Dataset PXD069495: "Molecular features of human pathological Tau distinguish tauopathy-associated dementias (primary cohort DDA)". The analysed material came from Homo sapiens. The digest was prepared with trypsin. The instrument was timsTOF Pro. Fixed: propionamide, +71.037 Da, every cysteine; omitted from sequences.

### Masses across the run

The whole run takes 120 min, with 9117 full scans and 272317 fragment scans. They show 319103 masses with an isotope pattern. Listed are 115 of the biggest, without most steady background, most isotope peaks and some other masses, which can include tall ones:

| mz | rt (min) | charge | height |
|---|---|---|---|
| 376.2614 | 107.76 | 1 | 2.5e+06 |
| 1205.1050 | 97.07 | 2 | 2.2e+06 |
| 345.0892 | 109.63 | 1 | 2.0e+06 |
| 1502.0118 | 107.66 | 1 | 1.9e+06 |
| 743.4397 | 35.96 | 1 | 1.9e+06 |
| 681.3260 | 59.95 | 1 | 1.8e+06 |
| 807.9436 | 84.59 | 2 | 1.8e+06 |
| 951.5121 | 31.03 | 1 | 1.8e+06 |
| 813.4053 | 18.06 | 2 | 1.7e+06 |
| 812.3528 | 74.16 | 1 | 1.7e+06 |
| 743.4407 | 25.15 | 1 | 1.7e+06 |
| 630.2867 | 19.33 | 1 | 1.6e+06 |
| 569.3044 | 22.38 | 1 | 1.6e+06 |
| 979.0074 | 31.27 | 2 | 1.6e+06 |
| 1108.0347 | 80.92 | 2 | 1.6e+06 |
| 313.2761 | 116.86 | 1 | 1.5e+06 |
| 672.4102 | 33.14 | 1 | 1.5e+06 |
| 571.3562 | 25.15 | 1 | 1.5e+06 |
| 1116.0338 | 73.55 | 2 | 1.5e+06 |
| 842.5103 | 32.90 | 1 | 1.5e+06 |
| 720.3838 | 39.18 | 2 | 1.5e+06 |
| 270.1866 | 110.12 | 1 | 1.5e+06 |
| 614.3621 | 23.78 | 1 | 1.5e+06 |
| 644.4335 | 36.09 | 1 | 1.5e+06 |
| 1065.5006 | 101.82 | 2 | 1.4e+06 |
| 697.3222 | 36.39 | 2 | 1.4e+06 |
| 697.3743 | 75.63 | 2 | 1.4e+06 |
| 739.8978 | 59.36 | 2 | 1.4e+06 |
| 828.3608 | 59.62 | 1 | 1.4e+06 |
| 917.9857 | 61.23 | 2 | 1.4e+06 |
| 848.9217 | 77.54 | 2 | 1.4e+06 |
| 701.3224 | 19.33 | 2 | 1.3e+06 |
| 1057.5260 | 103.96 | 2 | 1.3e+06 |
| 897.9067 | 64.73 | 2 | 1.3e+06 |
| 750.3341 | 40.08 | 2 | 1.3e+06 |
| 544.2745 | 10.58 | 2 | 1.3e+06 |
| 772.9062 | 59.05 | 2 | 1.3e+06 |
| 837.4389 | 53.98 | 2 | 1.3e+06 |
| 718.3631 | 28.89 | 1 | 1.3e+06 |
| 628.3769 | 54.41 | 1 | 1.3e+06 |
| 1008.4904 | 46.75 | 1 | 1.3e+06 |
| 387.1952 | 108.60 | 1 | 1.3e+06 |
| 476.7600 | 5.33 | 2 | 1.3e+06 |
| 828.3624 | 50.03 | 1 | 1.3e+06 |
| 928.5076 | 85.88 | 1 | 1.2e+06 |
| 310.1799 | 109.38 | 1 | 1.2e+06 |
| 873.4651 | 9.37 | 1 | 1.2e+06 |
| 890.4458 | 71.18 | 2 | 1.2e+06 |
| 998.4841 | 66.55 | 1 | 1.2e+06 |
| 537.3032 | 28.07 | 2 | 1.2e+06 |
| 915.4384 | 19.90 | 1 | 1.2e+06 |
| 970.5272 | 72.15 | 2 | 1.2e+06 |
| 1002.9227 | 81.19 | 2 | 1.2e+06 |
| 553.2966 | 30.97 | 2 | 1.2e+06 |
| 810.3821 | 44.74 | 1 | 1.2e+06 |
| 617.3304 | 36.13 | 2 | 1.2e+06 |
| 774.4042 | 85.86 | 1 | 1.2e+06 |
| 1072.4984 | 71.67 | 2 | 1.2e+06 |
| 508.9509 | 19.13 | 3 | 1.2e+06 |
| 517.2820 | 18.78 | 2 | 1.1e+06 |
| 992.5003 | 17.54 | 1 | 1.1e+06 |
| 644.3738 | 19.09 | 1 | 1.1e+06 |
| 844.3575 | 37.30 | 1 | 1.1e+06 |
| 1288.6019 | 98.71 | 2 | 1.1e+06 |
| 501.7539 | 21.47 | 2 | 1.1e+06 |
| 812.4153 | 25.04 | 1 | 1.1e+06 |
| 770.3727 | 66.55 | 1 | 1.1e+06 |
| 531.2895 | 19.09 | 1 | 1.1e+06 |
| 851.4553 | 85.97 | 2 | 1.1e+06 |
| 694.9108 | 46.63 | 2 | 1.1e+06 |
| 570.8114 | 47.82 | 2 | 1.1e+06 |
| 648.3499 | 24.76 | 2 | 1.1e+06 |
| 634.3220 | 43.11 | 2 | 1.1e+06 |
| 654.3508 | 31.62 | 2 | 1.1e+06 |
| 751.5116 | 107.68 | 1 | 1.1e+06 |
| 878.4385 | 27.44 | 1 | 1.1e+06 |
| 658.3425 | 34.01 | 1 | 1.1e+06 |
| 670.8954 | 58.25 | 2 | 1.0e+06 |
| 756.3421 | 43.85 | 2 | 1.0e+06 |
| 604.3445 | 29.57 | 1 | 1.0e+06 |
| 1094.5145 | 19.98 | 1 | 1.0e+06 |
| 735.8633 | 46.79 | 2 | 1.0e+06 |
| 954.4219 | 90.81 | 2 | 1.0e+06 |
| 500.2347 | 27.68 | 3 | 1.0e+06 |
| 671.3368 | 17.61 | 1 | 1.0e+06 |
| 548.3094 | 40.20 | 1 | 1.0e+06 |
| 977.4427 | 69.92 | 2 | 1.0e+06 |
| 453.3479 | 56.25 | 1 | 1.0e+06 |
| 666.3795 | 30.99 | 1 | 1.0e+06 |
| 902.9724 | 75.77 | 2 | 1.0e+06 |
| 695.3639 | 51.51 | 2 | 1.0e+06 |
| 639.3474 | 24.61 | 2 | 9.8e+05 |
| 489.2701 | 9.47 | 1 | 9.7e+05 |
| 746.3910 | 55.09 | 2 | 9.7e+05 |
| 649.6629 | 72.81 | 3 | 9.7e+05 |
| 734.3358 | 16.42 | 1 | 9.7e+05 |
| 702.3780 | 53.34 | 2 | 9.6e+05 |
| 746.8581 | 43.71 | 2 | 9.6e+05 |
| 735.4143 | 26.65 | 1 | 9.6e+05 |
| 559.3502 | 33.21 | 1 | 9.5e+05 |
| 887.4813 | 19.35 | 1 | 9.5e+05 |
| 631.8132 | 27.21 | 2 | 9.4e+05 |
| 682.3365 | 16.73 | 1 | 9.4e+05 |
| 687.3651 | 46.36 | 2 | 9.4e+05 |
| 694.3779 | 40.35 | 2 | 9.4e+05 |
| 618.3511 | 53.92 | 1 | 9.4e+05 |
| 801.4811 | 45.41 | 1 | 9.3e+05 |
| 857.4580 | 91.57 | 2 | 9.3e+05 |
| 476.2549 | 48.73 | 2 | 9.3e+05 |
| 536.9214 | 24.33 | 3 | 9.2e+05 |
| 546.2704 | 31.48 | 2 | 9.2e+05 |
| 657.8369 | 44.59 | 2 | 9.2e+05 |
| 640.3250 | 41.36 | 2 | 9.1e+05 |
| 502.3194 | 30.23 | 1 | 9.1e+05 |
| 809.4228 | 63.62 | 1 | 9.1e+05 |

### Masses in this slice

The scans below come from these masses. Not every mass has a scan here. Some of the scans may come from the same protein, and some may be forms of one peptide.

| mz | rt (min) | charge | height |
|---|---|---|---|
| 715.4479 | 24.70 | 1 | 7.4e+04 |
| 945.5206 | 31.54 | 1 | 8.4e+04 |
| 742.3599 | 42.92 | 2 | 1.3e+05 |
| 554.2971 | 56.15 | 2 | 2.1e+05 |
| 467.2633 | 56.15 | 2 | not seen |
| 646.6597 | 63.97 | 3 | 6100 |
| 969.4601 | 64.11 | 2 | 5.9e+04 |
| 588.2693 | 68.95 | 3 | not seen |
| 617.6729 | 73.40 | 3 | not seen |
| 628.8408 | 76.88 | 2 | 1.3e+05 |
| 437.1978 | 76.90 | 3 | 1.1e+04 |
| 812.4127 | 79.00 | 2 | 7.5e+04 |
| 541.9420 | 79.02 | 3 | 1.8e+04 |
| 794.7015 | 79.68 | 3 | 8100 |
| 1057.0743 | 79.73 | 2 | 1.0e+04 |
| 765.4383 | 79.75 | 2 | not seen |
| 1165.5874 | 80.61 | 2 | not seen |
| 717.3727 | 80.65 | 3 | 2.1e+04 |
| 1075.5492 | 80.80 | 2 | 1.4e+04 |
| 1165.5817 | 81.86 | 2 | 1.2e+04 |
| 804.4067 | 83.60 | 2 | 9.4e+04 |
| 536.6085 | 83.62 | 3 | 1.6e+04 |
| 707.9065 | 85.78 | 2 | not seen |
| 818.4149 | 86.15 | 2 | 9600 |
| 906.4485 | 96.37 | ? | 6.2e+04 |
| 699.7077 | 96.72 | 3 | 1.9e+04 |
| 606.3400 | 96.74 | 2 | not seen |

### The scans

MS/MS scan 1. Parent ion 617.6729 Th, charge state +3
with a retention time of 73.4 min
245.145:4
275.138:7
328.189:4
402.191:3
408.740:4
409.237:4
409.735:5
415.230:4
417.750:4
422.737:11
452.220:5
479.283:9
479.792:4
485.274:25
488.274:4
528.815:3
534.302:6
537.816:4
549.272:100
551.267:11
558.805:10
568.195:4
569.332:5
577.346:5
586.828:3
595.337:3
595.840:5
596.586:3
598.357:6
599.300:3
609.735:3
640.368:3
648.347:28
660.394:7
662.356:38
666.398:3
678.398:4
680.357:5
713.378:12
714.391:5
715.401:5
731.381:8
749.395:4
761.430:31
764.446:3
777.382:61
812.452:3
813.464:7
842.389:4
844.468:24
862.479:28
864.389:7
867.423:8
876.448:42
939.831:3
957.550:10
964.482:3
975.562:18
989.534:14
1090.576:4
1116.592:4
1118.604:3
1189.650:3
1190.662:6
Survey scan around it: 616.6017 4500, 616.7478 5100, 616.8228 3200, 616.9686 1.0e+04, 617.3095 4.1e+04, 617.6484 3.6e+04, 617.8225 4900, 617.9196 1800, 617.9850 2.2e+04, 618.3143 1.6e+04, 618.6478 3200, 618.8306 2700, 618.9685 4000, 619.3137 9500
Possible sequences:
1) SPHVLNLTLVDLPGM[Oxidation]TK 85%
2) SPHVLNLTLVDLP[Oxidation]GMTK 15%
The peaks do not settle the modification site.
Source protein: Dynamin-1 (DNM1, Q05193)
Matched peaks, taking the likeliest candidate:
275.138	y5++
328.189	LVD internal
422.737	b8-H2O++
452.220	y4
479.283	b9-H2O++
485.274	y5-CH4SO
528.815	b10-H2O++
534.302	b5
537.816	b10++
549.272	y5
586.828	b11-NH3++
595.337	b11++
595.840	b11++ iso1
598.357	y6-CH4SO
648.347	b6
662.356	y6
713.378	y7-CH4SO
761.430	b7
777.382	y7
812.452	y8-CH4SO
844.468	b8-H2O
862.479	b8
876.448	y8
957.550	b9-H2O
975.562	b9
989.534	y9
1090.576	y10
1189.650	b11

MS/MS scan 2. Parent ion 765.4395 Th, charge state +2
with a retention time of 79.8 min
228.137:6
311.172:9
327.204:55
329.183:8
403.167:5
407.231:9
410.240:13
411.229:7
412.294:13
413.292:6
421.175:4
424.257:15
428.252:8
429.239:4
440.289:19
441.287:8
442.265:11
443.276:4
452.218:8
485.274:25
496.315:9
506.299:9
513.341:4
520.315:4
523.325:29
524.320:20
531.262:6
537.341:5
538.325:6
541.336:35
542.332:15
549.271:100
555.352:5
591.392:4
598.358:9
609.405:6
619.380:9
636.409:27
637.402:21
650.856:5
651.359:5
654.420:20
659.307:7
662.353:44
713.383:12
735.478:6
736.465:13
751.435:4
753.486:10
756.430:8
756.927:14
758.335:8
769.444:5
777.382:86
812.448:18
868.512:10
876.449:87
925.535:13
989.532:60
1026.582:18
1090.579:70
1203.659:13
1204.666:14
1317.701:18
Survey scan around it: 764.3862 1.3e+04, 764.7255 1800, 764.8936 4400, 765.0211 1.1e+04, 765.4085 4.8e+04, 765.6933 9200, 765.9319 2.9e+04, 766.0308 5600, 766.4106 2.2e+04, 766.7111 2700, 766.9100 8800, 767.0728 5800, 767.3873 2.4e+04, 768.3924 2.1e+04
Against scan 1, this peptide measures about 321.13 Da lighter. Recurring here: that scan's y4, y5, y6, y7, y8, y9 and y10. Shifted by that mass: that scan's b7 to 440.289 (b4 here), b8 to 541.336 (b5 here), b9 to 654.420 (b6 here), b11 to 868.512 (b8 here).
Possible sequences:
1) VLNLTLVDLPGM[Oxidation]TK 90%
2) VLNLTLVDLP[Oxidation]GMTK 10%
The peaks do not settle the modification site.
Source protein: Dynamin-1 (DNM1, Q05193)
Matched peaks, taking the likeliest candidate:
311.172	NLT-H2O internal
327.204	b3
329.183	NLT internal
403.167	PGM[Oxidation]T internal
412.294	a4
440.289	b4
442.265	LNLT internal
452.218	y4
485.274	y5-CH4SO
513.341	a5
523.325	b5-H2O
531.262	y5-H2O
541.336	b5
549.271	y5
598.358	y6-CH4SO
636.409	b6-H2O
654.420	b6
662.353	y6
713.383	y7-CH4SO
735.478	b7-H2O
736.465	b7-NH3
753.486	b7
756.430	precursor-H2O++
756.927	precursor-NH3++
777.382	y7
812.448	y8-CH4SO
868.512	b8
876.449	y8
925.535	y9-CH4SO
989.532	y9
1026.582	y10-CH4SO
1090.579	y10
1203.659	y11
1204.666	y11 iso1
1317.701	y12

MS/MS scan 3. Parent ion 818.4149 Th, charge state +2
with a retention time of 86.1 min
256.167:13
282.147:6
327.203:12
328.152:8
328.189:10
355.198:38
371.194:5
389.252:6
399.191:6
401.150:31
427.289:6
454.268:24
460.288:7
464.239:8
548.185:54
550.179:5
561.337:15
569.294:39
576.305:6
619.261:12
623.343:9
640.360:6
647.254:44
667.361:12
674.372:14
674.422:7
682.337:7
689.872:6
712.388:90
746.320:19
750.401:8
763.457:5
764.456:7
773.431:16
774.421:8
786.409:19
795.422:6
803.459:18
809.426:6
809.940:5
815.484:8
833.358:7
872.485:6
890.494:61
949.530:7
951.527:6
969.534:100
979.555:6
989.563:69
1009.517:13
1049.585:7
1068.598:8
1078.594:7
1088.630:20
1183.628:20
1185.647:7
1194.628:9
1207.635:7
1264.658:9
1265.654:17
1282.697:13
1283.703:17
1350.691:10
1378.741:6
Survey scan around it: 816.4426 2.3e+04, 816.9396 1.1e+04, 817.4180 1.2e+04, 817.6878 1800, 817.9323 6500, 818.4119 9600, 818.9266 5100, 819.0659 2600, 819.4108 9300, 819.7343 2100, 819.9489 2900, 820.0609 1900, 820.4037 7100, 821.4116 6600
Possible sequences:
1) [Formyl]-CVDMVVSELTATIR 75%
2) another sequence or form 25%
Source protein: a variant or close relative of Dynamin-1 (DNM1, Q05193), if the peptide is right
Matched peaks:
389.252	y3
460.288	y4
548.185	b4
561.337	y5
619.261	a5
647.254	b5
674.422	y6
746.320	b6
803.459	y7
833.358	b7
872.485	y8-H2O
890.494	y8
989.563	y9
1088.630	y10

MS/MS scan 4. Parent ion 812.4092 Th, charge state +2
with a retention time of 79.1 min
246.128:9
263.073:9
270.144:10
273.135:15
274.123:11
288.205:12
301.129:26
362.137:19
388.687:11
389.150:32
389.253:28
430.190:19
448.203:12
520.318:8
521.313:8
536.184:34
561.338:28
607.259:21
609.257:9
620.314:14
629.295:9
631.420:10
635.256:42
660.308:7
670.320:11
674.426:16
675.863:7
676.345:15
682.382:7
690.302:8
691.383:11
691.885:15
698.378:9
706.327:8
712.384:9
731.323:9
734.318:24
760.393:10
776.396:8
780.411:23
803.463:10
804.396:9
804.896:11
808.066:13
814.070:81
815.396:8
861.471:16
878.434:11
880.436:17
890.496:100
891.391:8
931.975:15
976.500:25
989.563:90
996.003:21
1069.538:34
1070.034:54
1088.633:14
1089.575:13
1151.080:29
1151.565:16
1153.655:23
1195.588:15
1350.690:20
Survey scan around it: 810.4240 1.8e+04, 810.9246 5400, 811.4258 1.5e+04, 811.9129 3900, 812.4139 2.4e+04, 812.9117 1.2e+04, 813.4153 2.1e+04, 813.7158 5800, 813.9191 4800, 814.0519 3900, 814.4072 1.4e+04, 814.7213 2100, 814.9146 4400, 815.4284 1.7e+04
Possible sequences:
1) CVDM[Oxidation]VVSELTATIR 99%
Source protein: a variant or close relative of Dynamin-1 (DNM1, Q05193)
Matched peaks:
246.128	a2
274.123	b2
288.205	y2
362.137	VDM[Oxidation] internal
389.150	b3
389.253	y3
536.184	b4
561.338	y5
607.259	a5
635.256	b5
670.320	b6-CH4SO
674.426	y6
675.863	y12++
706.327	a6
734.318	b6
780.411	precursor-CH4SO++
803.463	y7
890.496	y8
989.563	y9
1088.633	y10
1350.690	y12

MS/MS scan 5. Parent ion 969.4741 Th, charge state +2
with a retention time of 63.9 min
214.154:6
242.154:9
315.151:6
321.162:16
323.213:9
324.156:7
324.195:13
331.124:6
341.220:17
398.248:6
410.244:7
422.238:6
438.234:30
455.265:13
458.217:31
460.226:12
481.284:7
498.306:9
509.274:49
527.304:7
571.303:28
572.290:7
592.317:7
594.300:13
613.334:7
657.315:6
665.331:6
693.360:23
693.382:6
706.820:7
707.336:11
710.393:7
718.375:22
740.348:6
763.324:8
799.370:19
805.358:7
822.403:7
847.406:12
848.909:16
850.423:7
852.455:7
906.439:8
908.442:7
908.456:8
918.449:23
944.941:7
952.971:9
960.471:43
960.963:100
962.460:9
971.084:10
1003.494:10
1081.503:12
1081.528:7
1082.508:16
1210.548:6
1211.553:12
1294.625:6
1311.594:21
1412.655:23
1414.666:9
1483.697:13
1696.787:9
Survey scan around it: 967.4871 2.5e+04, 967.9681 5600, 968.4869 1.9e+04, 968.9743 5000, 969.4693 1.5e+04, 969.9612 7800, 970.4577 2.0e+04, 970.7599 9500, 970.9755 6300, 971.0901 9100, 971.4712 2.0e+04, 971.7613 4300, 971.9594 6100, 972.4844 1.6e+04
Possible sequences:
1) QLVNATTEYAEFLHCK 99%
Source protein: Dynamin-1 (DNM1, Q05193)
Matched peaks:
214.154	a2
242.154	b2
321.162	y2
323.213	b3-H2O
324.195	b3-NH3
341.220	b3
438.234	b4-NH3
455.265	b4
458.217	y3
509.274	b5-NH3
571.303	y4
706.820	y11++
710.393	b7-H2O
718.375	y5
799.370	y13++
847.406	y6
848.909	y14++
918.449	y7
960.471	precursor-H2O++
960.963	precursor-NH3++
1081.503	y8
1210.548	y9
1311.594	y10
1412.655	y11
1483.697	y12
1696.787	y14

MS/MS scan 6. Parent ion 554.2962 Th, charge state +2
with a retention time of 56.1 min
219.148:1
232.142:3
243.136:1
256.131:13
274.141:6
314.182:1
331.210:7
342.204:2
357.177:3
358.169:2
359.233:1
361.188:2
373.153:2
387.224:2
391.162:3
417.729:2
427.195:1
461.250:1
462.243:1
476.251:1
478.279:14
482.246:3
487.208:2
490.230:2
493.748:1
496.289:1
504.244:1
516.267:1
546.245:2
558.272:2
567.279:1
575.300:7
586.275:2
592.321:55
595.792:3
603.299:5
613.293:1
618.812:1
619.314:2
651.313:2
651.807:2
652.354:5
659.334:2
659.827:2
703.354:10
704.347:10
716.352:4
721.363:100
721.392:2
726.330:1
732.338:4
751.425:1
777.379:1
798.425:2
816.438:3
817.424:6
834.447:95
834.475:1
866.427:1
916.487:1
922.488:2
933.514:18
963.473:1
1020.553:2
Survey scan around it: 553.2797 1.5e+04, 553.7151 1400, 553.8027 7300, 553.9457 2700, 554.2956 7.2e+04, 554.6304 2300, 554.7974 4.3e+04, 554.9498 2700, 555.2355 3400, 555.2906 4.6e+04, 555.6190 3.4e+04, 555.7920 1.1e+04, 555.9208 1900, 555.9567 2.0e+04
Possible sequences:
1) SSVLENFVGR 99%
Source protein: Dynamin-1 (DNM1, Q05193) (or a close relative)
Matched peaks:
232.142	y2
243.136	LE internal
256.131	b3-H2O
274.141	b3
314.182	y3-NH3
331.210	y3
342.204	VLE internal
357.177	LEN internal
359.233	a4
361.188	y6++
373.153	ENF-H2O internal
387.224	b4
391.162	ENF internal
417.729	y7++
461.250	y4-NH3
478.279	y4
490.230	ENFV internal
504.244	LENF internal
516.267	b5
575.300	y5-NH3
592.321	y5
703.354	y6-H2O
704.347	y6-NH3
721.363	y6
777.379	b7
816.438	y7-H2O
817.424	y7-NH3
834.447	y7
916.487	y8-NH3
933.514	y8
1020.553	y9

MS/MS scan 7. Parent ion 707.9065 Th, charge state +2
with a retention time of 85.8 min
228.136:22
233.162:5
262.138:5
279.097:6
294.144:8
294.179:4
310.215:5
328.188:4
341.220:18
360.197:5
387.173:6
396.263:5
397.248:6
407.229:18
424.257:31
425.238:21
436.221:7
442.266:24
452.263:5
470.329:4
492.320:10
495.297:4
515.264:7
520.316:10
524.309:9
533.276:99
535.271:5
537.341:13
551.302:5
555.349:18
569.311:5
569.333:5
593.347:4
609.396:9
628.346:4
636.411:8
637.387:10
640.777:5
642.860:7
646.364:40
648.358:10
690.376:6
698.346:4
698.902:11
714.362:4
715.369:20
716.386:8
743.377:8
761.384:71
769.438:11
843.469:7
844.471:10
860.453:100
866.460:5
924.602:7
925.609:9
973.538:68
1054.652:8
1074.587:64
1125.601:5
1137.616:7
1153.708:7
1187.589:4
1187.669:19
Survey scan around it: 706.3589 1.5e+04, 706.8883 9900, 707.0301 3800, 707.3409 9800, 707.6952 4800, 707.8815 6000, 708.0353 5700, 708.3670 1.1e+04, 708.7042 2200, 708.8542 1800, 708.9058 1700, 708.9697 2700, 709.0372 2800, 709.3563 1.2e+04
Possible sequences:
1) LNLTLVDLPGMTK 99%
Source protein: Dynamin-1 (DNM1, Q05193)
Matched peaks:
228.136	b2
328.188	LVD internal
341.220	b3
424.257	b4-H2O
425.238	b4-NH3
436.221	y4
442.266	b4
515.264	y5-H2O
533.276	y5
537.341	b5-H2O
555.349	b5
628.346	y6-H2O
636.411	b6-H2O
637.387	b6-NH3
646.364	y6
698.902	precursor-H2O++
743.377	y7-H2O
761.384	y7
769.438	b7
860.453	y8
973.538	y9
1074.587	y10
1187.669	y11

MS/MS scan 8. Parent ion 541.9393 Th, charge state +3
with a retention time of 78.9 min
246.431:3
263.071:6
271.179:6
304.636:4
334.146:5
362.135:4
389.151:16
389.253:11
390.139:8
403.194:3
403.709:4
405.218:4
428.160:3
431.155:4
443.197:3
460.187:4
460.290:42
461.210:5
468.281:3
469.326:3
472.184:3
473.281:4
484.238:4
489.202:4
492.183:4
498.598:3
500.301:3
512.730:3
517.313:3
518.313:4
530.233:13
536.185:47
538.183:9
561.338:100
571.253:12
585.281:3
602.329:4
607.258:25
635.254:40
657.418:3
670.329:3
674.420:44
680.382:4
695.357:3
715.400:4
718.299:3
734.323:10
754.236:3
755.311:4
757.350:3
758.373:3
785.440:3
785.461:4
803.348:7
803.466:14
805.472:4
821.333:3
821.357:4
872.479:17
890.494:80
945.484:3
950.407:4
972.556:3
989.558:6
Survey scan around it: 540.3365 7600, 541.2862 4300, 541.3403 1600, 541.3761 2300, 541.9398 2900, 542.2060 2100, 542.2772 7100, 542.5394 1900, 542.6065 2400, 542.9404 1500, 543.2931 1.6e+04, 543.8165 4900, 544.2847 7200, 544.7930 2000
Same neutral mass as scan 4, at another charge and at about the same time. The peaks in common include that scan's b5, b6, y3, y5, y6, y7, y8 and y9.
Possible sequences:
1) CVDM[Oxidation]VVSELTATIR 99%
Source protein: a variant or close relative of Dynamin-1 (DNM1, Q05193)
Matched peaks:
263.071	DM[Oxidation] internal
271.179	y2-NH3
389.151	b3
389.253	y3
460.290	y4
461.210	VDM[Oxidation]V internal
536.185	b4
561.338	y5
571.253	b5-CH4SO
607.258	a5
635.254	b5
670.329	b6-CH4SO
674.420	y6
734.323	b6
785.461	y7-H2O
803.348	b7-H2O
803.466	y7
821.357	b7
872.479	y8-H2O
890.494	y8
950.407	b8
989.558	y9

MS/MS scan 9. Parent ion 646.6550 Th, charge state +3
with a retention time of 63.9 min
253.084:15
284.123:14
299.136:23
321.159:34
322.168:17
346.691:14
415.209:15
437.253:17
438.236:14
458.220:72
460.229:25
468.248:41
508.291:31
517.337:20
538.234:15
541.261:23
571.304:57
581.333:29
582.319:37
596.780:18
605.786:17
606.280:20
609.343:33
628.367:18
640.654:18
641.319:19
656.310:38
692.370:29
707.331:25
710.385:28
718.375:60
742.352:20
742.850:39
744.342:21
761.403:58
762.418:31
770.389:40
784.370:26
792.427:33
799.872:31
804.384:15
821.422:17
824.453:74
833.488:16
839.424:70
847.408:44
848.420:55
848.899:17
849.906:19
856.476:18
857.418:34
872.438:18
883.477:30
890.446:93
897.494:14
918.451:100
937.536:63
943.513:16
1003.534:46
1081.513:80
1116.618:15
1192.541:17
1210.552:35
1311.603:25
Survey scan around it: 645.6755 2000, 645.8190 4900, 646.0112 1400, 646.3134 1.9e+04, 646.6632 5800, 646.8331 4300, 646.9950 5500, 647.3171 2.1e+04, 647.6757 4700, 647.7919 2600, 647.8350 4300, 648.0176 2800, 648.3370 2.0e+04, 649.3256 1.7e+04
The same neutral mass as scan 5, in a different charge state and at about the same time. Shared peaks include that scan's y4, y5, y6, y7, y8, y9, y10 and y14++.
Possible sequences:
1) QLVNATTEYAEFLHCK 99%
Source protein: Dynamin-1 (DNM1, Q05193)
Matched peaks:
321.159	y2
415.209	y6-H2O++
437.253	b4-H2O
438.236	b4-NH3
458.220	y3
508.291	b5-H2O
541.261	y8++
571.304	y4
596.780	y9-H2O++
605.786	y9++
609.343	b6-H2O
640.654	precursor-H2O+++
656.310	y10++
710.385	b7-H2O
718.375	y5
742.352	y12++
839.424	b8-H2O
847.408	y6
848.899	y14++
918.451	y7
1081.513	y8
1192.541	y9-H2O
1210.552	y9
1311.603	y10

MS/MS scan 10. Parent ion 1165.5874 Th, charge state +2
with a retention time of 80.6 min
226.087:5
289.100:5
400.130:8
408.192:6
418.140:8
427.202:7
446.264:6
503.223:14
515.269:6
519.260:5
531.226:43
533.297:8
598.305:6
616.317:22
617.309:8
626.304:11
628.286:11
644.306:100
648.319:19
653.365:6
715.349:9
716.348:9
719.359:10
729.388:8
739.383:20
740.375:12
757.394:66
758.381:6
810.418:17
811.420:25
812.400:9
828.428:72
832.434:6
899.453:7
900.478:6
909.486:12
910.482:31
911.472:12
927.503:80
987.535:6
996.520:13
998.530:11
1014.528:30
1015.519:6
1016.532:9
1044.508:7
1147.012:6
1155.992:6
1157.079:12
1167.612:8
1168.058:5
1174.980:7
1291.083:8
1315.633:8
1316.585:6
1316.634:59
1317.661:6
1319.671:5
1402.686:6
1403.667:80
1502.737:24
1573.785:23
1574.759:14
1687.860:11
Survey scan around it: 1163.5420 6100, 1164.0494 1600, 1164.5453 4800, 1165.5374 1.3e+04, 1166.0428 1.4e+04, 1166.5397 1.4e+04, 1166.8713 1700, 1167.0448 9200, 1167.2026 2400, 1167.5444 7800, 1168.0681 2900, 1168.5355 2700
Possible sequences:
1) ENCLILAVSPANSDLAN[Deamidated]SDALK 98%
Source protein: Dynamin-1 (DNM1, Q05193)
Matched peaks:
400.130	b3-H2O
418.140	b3
446.264	y4
515.269	NCLI internal
531.226	b4
533.297	y5
616.317	a5
626.304	b5-H2O
644.306	b5
648.319	y6
719.359	y7
739.383	b6-H2O
740.375	b6-NH3
757.394	b6
810.418	b7-H2O
828.428	b7
832.434	y8
900.478	y18++
909.486	b8-H2O
910.482	b8-NH3
927.503	b8
996.520	b9-H2O
1014.528	b9
1157.079	precursor-NH3++
1316.634	y13
1403.667	y14
1502.737	y15
1573.785	y16

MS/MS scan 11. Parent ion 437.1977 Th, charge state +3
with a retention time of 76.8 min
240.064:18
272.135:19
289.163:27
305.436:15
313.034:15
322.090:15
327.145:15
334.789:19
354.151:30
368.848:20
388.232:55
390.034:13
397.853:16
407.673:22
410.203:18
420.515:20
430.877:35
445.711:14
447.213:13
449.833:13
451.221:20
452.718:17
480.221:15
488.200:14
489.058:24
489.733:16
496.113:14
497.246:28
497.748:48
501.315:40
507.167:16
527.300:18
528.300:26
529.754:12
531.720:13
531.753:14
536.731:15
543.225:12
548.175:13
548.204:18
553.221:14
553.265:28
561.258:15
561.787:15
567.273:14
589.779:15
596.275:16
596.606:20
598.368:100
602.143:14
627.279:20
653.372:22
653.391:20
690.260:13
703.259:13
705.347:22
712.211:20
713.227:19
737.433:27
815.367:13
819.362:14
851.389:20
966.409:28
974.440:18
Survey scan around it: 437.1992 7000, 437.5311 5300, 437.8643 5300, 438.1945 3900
Possible sequences:
1) GMEDLIPLVNR + an iron(III) ion in place of three protons (+52.911 Da) (site open) 90%
Source protein: Dynamin-1 (DNM1, Q05193)
Matched peaks:
272.135	y2-NH3
289.163	y2
388.232	y3
501.315	y4
561.258	y9++
598.368	y5
712.211	b6

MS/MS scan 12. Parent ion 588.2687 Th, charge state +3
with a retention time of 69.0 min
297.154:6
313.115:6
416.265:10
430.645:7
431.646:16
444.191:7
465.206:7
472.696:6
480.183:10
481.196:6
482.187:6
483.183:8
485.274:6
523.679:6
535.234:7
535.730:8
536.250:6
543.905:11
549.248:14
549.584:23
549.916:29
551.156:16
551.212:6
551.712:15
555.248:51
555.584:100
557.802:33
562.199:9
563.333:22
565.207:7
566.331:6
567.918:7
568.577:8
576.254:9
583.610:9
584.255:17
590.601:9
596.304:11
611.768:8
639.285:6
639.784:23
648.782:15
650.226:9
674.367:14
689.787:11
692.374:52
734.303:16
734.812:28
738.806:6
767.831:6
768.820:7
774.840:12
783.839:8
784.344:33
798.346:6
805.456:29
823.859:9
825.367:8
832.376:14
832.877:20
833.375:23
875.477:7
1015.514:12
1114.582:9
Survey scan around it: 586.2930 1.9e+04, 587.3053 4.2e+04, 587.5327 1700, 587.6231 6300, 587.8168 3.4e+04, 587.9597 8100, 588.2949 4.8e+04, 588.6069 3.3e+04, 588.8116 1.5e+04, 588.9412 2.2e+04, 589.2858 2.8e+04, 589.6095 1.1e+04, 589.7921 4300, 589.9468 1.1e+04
Possible sequences:
1) VPVGDQPPDIEFQIR with an iron(III) ion in place of three protons (+52.911 Da) (unlocalised) 90%
Source protein: Dynamin-1 (DNM1, Q05193)
Matched peaks:
416.265	y3
535.730	y8++
555.248	y14+++
555.584	y14+++ iso1
563.333	y4
584.255	y9++
596.304	b6
639.285	y10-H2O++
674.367	y5-H2O
692.374	y5
734.303	y12++
774.840	y13-H2O++
783.839	y13++
805.456	y6
823.859	y14-NH3++
832.376	y14++
832.877	y14++ iso1
833.375	y14++ iso2

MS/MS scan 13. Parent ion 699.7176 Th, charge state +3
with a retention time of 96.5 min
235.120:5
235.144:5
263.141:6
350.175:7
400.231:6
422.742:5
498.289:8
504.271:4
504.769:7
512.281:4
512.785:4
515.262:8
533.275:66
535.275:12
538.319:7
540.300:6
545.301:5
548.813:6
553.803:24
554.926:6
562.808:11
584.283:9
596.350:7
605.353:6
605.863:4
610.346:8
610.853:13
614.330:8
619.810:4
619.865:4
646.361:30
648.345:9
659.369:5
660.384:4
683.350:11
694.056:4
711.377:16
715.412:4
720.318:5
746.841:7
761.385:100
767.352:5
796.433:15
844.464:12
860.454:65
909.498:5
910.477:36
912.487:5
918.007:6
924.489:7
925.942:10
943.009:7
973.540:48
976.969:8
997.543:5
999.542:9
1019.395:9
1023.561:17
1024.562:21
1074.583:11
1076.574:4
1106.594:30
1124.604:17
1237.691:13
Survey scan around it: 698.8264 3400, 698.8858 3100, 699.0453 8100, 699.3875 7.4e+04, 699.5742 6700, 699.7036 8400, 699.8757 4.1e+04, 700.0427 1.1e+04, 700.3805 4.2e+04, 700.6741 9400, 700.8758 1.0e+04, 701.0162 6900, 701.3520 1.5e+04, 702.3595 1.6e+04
Compared with scan 7, this peptide measures about 682.33 Da heavier. Recurring here: scan 7's y5, y6, y7, y8, y9 and y10. Shifted by that mass: scan 7's b2 to 910.477 (b8 here), b3 to 1023.561 (b9 here), b4 to 1124.604 (b10 here), b5 to 1237.691 (b11 here).
Possible sequences:
1) VYSPHVLNLTLVDLPGMTK 99%
Source protein: Dynamin-1 (DNM1, Q05193)
Matched peaks:
235.120	PH internal
235.144	a2
263.141	b2
350.175	b3
512.281	b9++
512.785	b9++ iso1
515.262	y5-H2O
533.275	y5
553.803	b10-H2O++
562.808	b10++
584.283	b5
610.346	b11-H2O++
646.361	y6
683.350	b6
761.385	y7
796.433	b7
860.454	y8
909.498	y17-NH3++
910.477	b8
918.007	y17++
973.540	y9
999.542	y18++
1023.561	b9
1024.562	b9 iso1
1074.583	y10
1106.594	b10-H2O
1124.604	b10
1237.691	b11

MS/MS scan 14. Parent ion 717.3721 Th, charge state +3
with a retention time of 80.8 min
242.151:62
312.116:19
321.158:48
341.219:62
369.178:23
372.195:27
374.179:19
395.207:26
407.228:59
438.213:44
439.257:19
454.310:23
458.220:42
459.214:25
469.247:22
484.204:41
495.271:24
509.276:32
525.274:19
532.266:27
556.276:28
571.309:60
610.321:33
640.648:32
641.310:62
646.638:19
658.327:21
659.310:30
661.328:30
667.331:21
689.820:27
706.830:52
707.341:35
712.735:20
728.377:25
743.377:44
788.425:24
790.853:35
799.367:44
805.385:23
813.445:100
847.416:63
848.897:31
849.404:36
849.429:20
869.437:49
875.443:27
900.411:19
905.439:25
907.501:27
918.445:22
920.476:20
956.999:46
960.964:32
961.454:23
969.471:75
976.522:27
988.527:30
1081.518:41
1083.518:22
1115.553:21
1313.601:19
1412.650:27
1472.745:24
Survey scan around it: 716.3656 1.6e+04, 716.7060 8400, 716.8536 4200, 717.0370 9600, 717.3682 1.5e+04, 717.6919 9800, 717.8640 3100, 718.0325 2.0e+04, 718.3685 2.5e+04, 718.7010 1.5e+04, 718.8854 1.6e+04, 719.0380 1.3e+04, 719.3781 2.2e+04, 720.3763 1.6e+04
Against scan 9, the neutral mass is about 212.15 Da heavier. The peaks in common include that scan's y2, y3, y4, y6, y7, y8 and y14++.
Possible sequences:
1) VLQLVNATTEYAEFLHCK 99%
Source protein: Dynamin-1 (DNM1, Q05193)
Matched peaks:
321.158	y2
341.219	b3
454.310	b4
458.220	y3
571.309	y4
706.830	y11++
790.853	y13-NH3++
799.367	y13++
847.416	y6
848.897	y14++
849.404	y14++ iso1
905.439	y15++
918.445	y7
960.964	y16-NH3++
969.471	y16++
1081.518	y8
1412.650	y11

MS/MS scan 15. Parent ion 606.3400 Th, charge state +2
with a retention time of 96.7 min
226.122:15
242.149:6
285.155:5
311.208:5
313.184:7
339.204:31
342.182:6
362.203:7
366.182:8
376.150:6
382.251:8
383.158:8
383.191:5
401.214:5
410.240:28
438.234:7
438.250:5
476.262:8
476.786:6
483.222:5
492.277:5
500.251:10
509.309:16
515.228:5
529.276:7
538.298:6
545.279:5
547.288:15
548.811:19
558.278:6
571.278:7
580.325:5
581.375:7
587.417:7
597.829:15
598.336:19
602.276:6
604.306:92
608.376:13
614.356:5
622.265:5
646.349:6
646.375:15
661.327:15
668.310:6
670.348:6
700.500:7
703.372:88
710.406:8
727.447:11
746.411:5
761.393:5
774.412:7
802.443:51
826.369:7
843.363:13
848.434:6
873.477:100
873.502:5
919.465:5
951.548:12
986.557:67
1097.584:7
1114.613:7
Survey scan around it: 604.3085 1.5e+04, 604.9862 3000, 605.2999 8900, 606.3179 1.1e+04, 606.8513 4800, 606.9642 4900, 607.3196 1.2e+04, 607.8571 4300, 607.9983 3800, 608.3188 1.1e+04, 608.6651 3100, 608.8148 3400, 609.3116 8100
Possible sequences:
1) PQIAVVGGQSAGK 99%
Source protein: Dynamin-1 (DNM1, Q05193) (or a close relative)
Matched peaks:
226.122	b2
242.149	QI internal
311.208	a3
339.204	b3
362.203	y4
410.240	b4
492.277	b5-NH3
509.309	b5
529.276	y6-H2O
547.288	y6
548.811	y12-H2O++
597.829	precursor-NH3++
598.336	precursor-NH3++ iso1
604.306	y7
608.376	b6
703.372	y8
802.443	y9
873.477	y10
986.557	y11
1097.584	y12-NH3
1114.613	y12

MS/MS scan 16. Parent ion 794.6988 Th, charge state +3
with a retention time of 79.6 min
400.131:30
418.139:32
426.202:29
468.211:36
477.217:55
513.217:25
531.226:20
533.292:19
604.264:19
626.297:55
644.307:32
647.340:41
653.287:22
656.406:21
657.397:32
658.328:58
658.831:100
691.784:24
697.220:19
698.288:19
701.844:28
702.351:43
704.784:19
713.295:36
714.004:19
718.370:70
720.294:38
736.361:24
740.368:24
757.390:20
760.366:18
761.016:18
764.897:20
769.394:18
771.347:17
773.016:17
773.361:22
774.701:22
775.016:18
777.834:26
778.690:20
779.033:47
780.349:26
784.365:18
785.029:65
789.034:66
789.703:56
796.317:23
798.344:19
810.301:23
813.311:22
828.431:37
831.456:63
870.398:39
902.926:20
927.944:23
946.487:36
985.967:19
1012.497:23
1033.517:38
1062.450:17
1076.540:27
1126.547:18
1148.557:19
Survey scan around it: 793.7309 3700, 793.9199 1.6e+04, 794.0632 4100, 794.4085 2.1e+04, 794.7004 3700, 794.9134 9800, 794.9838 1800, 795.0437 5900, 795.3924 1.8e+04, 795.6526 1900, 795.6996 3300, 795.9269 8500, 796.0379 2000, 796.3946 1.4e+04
Possible sequences: no reliable match

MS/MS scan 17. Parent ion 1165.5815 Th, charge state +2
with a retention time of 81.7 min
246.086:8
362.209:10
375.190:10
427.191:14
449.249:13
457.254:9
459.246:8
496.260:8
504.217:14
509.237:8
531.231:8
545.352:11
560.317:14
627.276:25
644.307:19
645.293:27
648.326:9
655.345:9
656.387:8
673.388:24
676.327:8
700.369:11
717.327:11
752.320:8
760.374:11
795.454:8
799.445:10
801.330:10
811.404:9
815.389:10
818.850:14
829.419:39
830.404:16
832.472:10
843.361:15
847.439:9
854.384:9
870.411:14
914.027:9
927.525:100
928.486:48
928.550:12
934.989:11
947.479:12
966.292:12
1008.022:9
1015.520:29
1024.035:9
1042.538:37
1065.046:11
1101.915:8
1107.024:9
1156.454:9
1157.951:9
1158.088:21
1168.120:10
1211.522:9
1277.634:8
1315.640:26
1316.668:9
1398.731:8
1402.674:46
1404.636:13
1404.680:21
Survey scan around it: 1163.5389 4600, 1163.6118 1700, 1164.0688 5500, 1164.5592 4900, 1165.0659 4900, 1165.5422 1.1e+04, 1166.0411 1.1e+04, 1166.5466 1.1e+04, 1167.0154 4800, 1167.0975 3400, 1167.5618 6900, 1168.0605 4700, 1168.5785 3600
Possible sequences: unassigned

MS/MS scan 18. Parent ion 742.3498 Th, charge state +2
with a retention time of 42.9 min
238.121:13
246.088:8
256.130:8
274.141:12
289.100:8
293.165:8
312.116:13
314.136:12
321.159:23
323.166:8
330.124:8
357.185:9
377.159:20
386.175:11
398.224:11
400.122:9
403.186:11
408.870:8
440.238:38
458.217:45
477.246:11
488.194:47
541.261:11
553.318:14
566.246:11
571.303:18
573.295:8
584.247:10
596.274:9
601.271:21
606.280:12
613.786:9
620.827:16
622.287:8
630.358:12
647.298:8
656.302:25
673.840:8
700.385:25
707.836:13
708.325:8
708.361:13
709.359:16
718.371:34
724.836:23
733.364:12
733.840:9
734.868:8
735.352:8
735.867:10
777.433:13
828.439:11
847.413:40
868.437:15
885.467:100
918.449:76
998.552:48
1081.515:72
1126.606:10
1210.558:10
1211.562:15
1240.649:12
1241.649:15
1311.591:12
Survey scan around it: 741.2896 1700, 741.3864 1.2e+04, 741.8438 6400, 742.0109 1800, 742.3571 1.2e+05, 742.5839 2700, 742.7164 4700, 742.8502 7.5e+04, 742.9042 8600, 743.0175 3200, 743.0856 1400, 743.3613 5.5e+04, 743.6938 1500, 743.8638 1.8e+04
Against scan 5, the neutral mass is about 454.25 Da lighter. The peaks in common include scan 5's y2, y3, y4, y5, y6, y7, y8 and y9.
Possible sequences:
1) ATTEYAEFLHCK 99%
Source protein: Dynamin-1 (DNM1, Q05193)
Matched peaks:
256.130	b3-H2O
274.141	b3
321.159	y2
403.186	b4
458.217	y3
541.261	y8++
566.246	b5
571.303	y4
647.298	y10-H2O++
656.302	y10++
718.371	y5
733.840	precursor-NH3++
847.413	y6
918.449	y7
1081.515	y8
1210.558	y9

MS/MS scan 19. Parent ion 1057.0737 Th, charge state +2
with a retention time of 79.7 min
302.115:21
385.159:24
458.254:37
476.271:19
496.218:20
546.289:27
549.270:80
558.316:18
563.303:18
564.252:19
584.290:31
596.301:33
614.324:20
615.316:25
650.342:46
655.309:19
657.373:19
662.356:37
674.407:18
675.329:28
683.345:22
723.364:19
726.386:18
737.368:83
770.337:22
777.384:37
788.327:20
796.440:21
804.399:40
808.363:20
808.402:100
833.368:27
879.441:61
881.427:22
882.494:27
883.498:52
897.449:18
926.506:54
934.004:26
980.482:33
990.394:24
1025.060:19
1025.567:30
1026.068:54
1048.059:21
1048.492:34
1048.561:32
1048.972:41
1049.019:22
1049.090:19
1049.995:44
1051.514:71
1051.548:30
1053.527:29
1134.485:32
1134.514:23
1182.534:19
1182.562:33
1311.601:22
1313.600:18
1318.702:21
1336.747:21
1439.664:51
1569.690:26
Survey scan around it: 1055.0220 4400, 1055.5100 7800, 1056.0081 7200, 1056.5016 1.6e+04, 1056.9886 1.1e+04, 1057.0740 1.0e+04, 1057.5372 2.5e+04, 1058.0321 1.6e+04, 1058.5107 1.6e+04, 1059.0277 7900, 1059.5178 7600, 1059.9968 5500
Compared with scan 13, the neutral mass is about 16.00 Da heavier. Recurring here: scan 13's b5, b6 and b7. Shifted by that mass: scan 13's y5 to 549.270, y6 to 662.356, y7 to 777.384.
Possible sequences:
1) VYSPHVLNLTLVDLPGM[Oxidation]TK 90%
Source protein: Dynamin-1 (DNM1, Q05193)
Matched peaks:
549.270	y5
584.290	b5
650.342	y12-H2O++
662.356	y6
683.345	b6
726.386	b13++
777.384	y7
796.440	b7
882.494	y16++
1048.059	precursor-H2O++
1048.561	precursor-NH3++
1336.747	b12

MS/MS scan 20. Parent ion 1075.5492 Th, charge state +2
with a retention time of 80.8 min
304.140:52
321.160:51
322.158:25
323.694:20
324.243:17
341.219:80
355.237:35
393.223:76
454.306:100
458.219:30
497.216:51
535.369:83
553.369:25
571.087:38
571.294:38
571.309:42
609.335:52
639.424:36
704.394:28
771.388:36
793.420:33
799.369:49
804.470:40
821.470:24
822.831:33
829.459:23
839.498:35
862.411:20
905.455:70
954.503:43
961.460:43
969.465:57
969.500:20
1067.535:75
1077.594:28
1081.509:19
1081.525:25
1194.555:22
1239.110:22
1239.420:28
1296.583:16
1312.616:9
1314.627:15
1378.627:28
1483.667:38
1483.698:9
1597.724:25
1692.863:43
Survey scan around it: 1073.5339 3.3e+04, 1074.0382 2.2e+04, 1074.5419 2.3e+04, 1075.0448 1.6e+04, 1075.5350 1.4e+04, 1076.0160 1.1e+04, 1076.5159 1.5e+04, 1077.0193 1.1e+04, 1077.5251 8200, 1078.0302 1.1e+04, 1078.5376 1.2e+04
The same neutral mass as scan 14, in a different charge state and at about the same time. Shared peaks include scan 14's b4, y2, y3, y4, y8, y13++, y15++ and y16++.
Possible sequences:
1) VLQLVNATTEYAEFLHCK 99%
Source protein: Dynamin-1 (DNM1, Q05193)
Matched peaks:
321.160	y2
341.219	b3
355.237	LQL internal
454.306	b4
458.219	y3
535.369	b5-H2O
553.369	b5
571.309	y4
799.369	y13++
839.498	b8
905.455	y15++
969.465	y16++
1081.509	y8
1483.698	y12
1597.724	y13
1692.863	b15

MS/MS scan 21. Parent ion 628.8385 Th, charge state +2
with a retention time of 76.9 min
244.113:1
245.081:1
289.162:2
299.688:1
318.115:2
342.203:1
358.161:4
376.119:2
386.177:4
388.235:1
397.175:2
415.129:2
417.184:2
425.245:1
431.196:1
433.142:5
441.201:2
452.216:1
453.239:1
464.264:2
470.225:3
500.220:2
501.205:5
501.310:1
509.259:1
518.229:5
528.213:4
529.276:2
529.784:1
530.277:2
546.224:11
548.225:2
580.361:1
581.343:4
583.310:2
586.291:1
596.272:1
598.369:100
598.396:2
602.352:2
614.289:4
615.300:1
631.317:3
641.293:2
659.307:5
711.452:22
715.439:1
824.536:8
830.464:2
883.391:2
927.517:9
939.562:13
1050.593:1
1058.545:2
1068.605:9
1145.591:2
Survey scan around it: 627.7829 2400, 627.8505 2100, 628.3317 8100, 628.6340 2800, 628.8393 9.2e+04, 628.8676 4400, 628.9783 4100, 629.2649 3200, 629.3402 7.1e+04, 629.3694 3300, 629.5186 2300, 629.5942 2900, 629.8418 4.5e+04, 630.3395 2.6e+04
Against scan 11, this peptide measures about 52.91 Da lighter. Recurring here: scan 11's y2, y3, y4 and y5. Shifted by that mass: that scan's b6 to 659.307.
Possible sequences:
1) GMEDLIPLVNR 99%
Source protein: Dynamin-1 (DNM1, Q05193)
Matched peaks:
289.162	y2
299.688	y5++
318.115	b3
342.203	DLI internal
358.161	EDL internal
376.119	MED internal
388.235	y3
415.129	b4-H2O
433.142	b4
501.310	y4
518.229	a5
528.213	b5-H2O
546.224	b5
581.343	y5-NH3
598.369	y5
631.317	a6
641.293	b6-H2O
659.307	b6
711.452	y6
824.536	y7
939.562	y8
1050.593	y9-H2O
1068.605	y9

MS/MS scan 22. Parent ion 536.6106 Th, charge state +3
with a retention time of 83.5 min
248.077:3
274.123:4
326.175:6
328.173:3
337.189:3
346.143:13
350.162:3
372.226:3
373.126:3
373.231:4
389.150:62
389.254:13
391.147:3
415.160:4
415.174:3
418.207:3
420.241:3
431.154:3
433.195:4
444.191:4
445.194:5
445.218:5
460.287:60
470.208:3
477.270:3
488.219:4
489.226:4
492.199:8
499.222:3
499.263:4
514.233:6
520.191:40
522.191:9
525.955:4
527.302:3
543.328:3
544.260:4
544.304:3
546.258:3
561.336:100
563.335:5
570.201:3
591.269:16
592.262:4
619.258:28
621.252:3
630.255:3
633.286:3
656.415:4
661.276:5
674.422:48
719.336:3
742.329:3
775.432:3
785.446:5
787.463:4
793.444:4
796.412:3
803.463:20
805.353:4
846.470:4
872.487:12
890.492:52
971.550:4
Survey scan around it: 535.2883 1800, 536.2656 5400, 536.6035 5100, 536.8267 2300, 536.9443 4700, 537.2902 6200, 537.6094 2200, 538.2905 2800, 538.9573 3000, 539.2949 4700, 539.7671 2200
Relative to scan 8, the neutral mass is about 15.99 Da lighter. The peaks in common include scan 8's b3, y3, y4, y5, y6, y7 and y8. Moved by the same mass: scan 8's b4 to 520.191, b5 to 619.258, b7 to 805.353.
Possible sequences:
1) CVDMVVSELTATIR 99%
Source protein: a variant or close relative of Dynamin-1 (DNM1, Q05193)
Matched peaks:
274.123	b2
346.143	VDM internal
372.226	y3-NH3
389.150	b3
389.254	y3
460.287	y4
492.199	a4
520.191	b4
543.328	y5-H2O
544.304	y5-NH3
561.336	y5
619.258	b5
656.415	y6-H2O
674.422	y6
785.446	y7-H2O
803.463	y7
805.353	b7
872.487	y8-H2O
890.492	y8
971.550	y9-H2O

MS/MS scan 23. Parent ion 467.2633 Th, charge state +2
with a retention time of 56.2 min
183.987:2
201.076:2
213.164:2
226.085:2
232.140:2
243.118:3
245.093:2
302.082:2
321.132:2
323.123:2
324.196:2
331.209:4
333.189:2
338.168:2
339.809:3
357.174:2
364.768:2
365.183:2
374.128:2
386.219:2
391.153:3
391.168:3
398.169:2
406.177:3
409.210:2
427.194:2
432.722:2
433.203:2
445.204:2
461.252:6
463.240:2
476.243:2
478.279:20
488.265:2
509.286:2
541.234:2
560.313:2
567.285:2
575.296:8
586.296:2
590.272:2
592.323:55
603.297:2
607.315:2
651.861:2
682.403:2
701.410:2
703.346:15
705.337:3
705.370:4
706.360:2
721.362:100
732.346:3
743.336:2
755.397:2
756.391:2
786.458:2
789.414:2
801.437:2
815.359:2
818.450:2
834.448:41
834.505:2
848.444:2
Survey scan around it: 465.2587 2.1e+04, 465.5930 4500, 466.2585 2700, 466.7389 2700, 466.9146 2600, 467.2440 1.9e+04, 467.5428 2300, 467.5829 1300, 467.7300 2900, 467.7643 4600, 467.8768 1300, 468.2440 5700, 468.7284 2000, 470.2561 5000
Compared with scan 6, this peptide measures about 174.07 Da lighter. Recurring here: scan 6's y2, y3, y4, y5, y6 and y7.
Possible sequences:
1) VLENFVGR 99%
Source protein: Dynamin-1 (DNM1, Q05193) (or a close relative)
Matched peaks:
232.140	y2
324.196	b3-H2O
331.209	y3
409.210	y7-NH3++
461.252	y4-NH3
478.279	y4
575.296	y5-NH3
586.296	b5-NH3
592.323	y5
703.346	y6-H2O
721.362	y6
834.448	y7

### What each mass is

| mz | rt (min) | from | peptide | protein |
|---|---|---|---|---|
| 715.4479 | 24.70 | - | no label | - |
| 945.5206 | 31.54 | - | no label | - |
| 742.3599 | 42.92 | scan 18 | ATTEYAEFLHCK | DNM1 |
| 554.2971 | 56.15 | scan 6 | SSVLENFVGR | DNM1 (or a close relative) |
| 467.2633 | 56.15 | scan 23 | VLENFVGR | DNM1 (or a close relative) |
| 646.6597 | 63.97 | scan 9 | QLVNATTEYAEFLHCK | DNM1 |
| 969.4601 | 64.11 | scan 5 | QLVNATTEYAEFLHCK | DNM1 |
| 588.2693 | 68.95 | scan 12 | VPVGDQPPDIEFQIR + an iron(III) ion in place of three protons (+52.911 Da) (site open) | DNM1 |
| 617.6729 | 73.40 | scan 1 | SPHVLNLTLVDLPGM[Oxidation]TK (site uncertain) | DNM1 |
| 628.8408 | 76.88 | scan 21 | GMEDLIPLVNR | DNM1 |
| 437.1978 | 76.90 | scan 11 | GMEDLIPLVNR with an iron(III) ion in place of three protons (+52.911 Da); the site is not settled | DNM1 |
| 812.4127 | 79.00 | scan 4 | CVDM[Oxidation]VVSELTATIR | a variant or close relative of DNM1 |
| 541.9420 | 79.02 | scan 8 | CVDM[Oxidation]VVSELTATIR | a variant or close relative of DNM1 |
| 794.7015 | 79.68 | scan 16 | no label | - |
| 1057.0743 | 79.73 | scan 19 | VYSPHVLNLTLVDLPGM[Oxidation]TK | DNM1 |
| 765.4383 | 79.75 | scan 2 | VLNLTLVDLPGM[Oxidation]TK (site uncertain) | DNM1 |
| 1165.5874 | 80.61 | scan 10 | ENCLILAVSPANSDLAN[Deamidated]SDALK | DNM1 |
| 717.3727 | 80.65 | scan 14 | VLQLVNATTEYAEFLHCK | DNM1 |
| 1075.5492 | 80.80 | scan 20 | VLQLVNATTEYAEFLHCK | DNM1 |
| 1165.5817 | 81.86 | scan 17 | no label | - |
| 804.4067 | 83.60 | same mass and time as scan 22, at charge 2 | CVDMVVSELTATIR | a variant or close relative of DNM1 |
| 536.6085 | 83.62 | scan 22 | CVDMVVSELTATIR | a variant or close relative of DNM1 |
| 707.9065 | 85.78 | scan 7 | LNLTLVDLPGMTK | DNM1 |
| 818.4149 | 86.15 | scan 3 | [Formyl]-CVDMVVSELTATIR (uncertain) | a variant or close relative of DNM1, if the peptide is right |
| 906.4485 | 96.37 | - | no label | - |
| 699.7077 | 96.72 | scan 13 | VYSPHVLNLTLVDLPGMTK | DNM1 |
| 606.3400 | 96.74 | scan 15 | PQIAVVGGQSAGK | DNM1 (or a close relative) |

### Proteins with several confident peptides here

- Scans 1, 2, 4, 5, 6, 7, 8, 9, 10, 11, 12, 13, 14, 15, 18, 19, 20, 21, 22 and 23: 14 peptides of Dynamin-1 (DNM1, Q05193) or of its close relatives. Scan 3 may belong here too.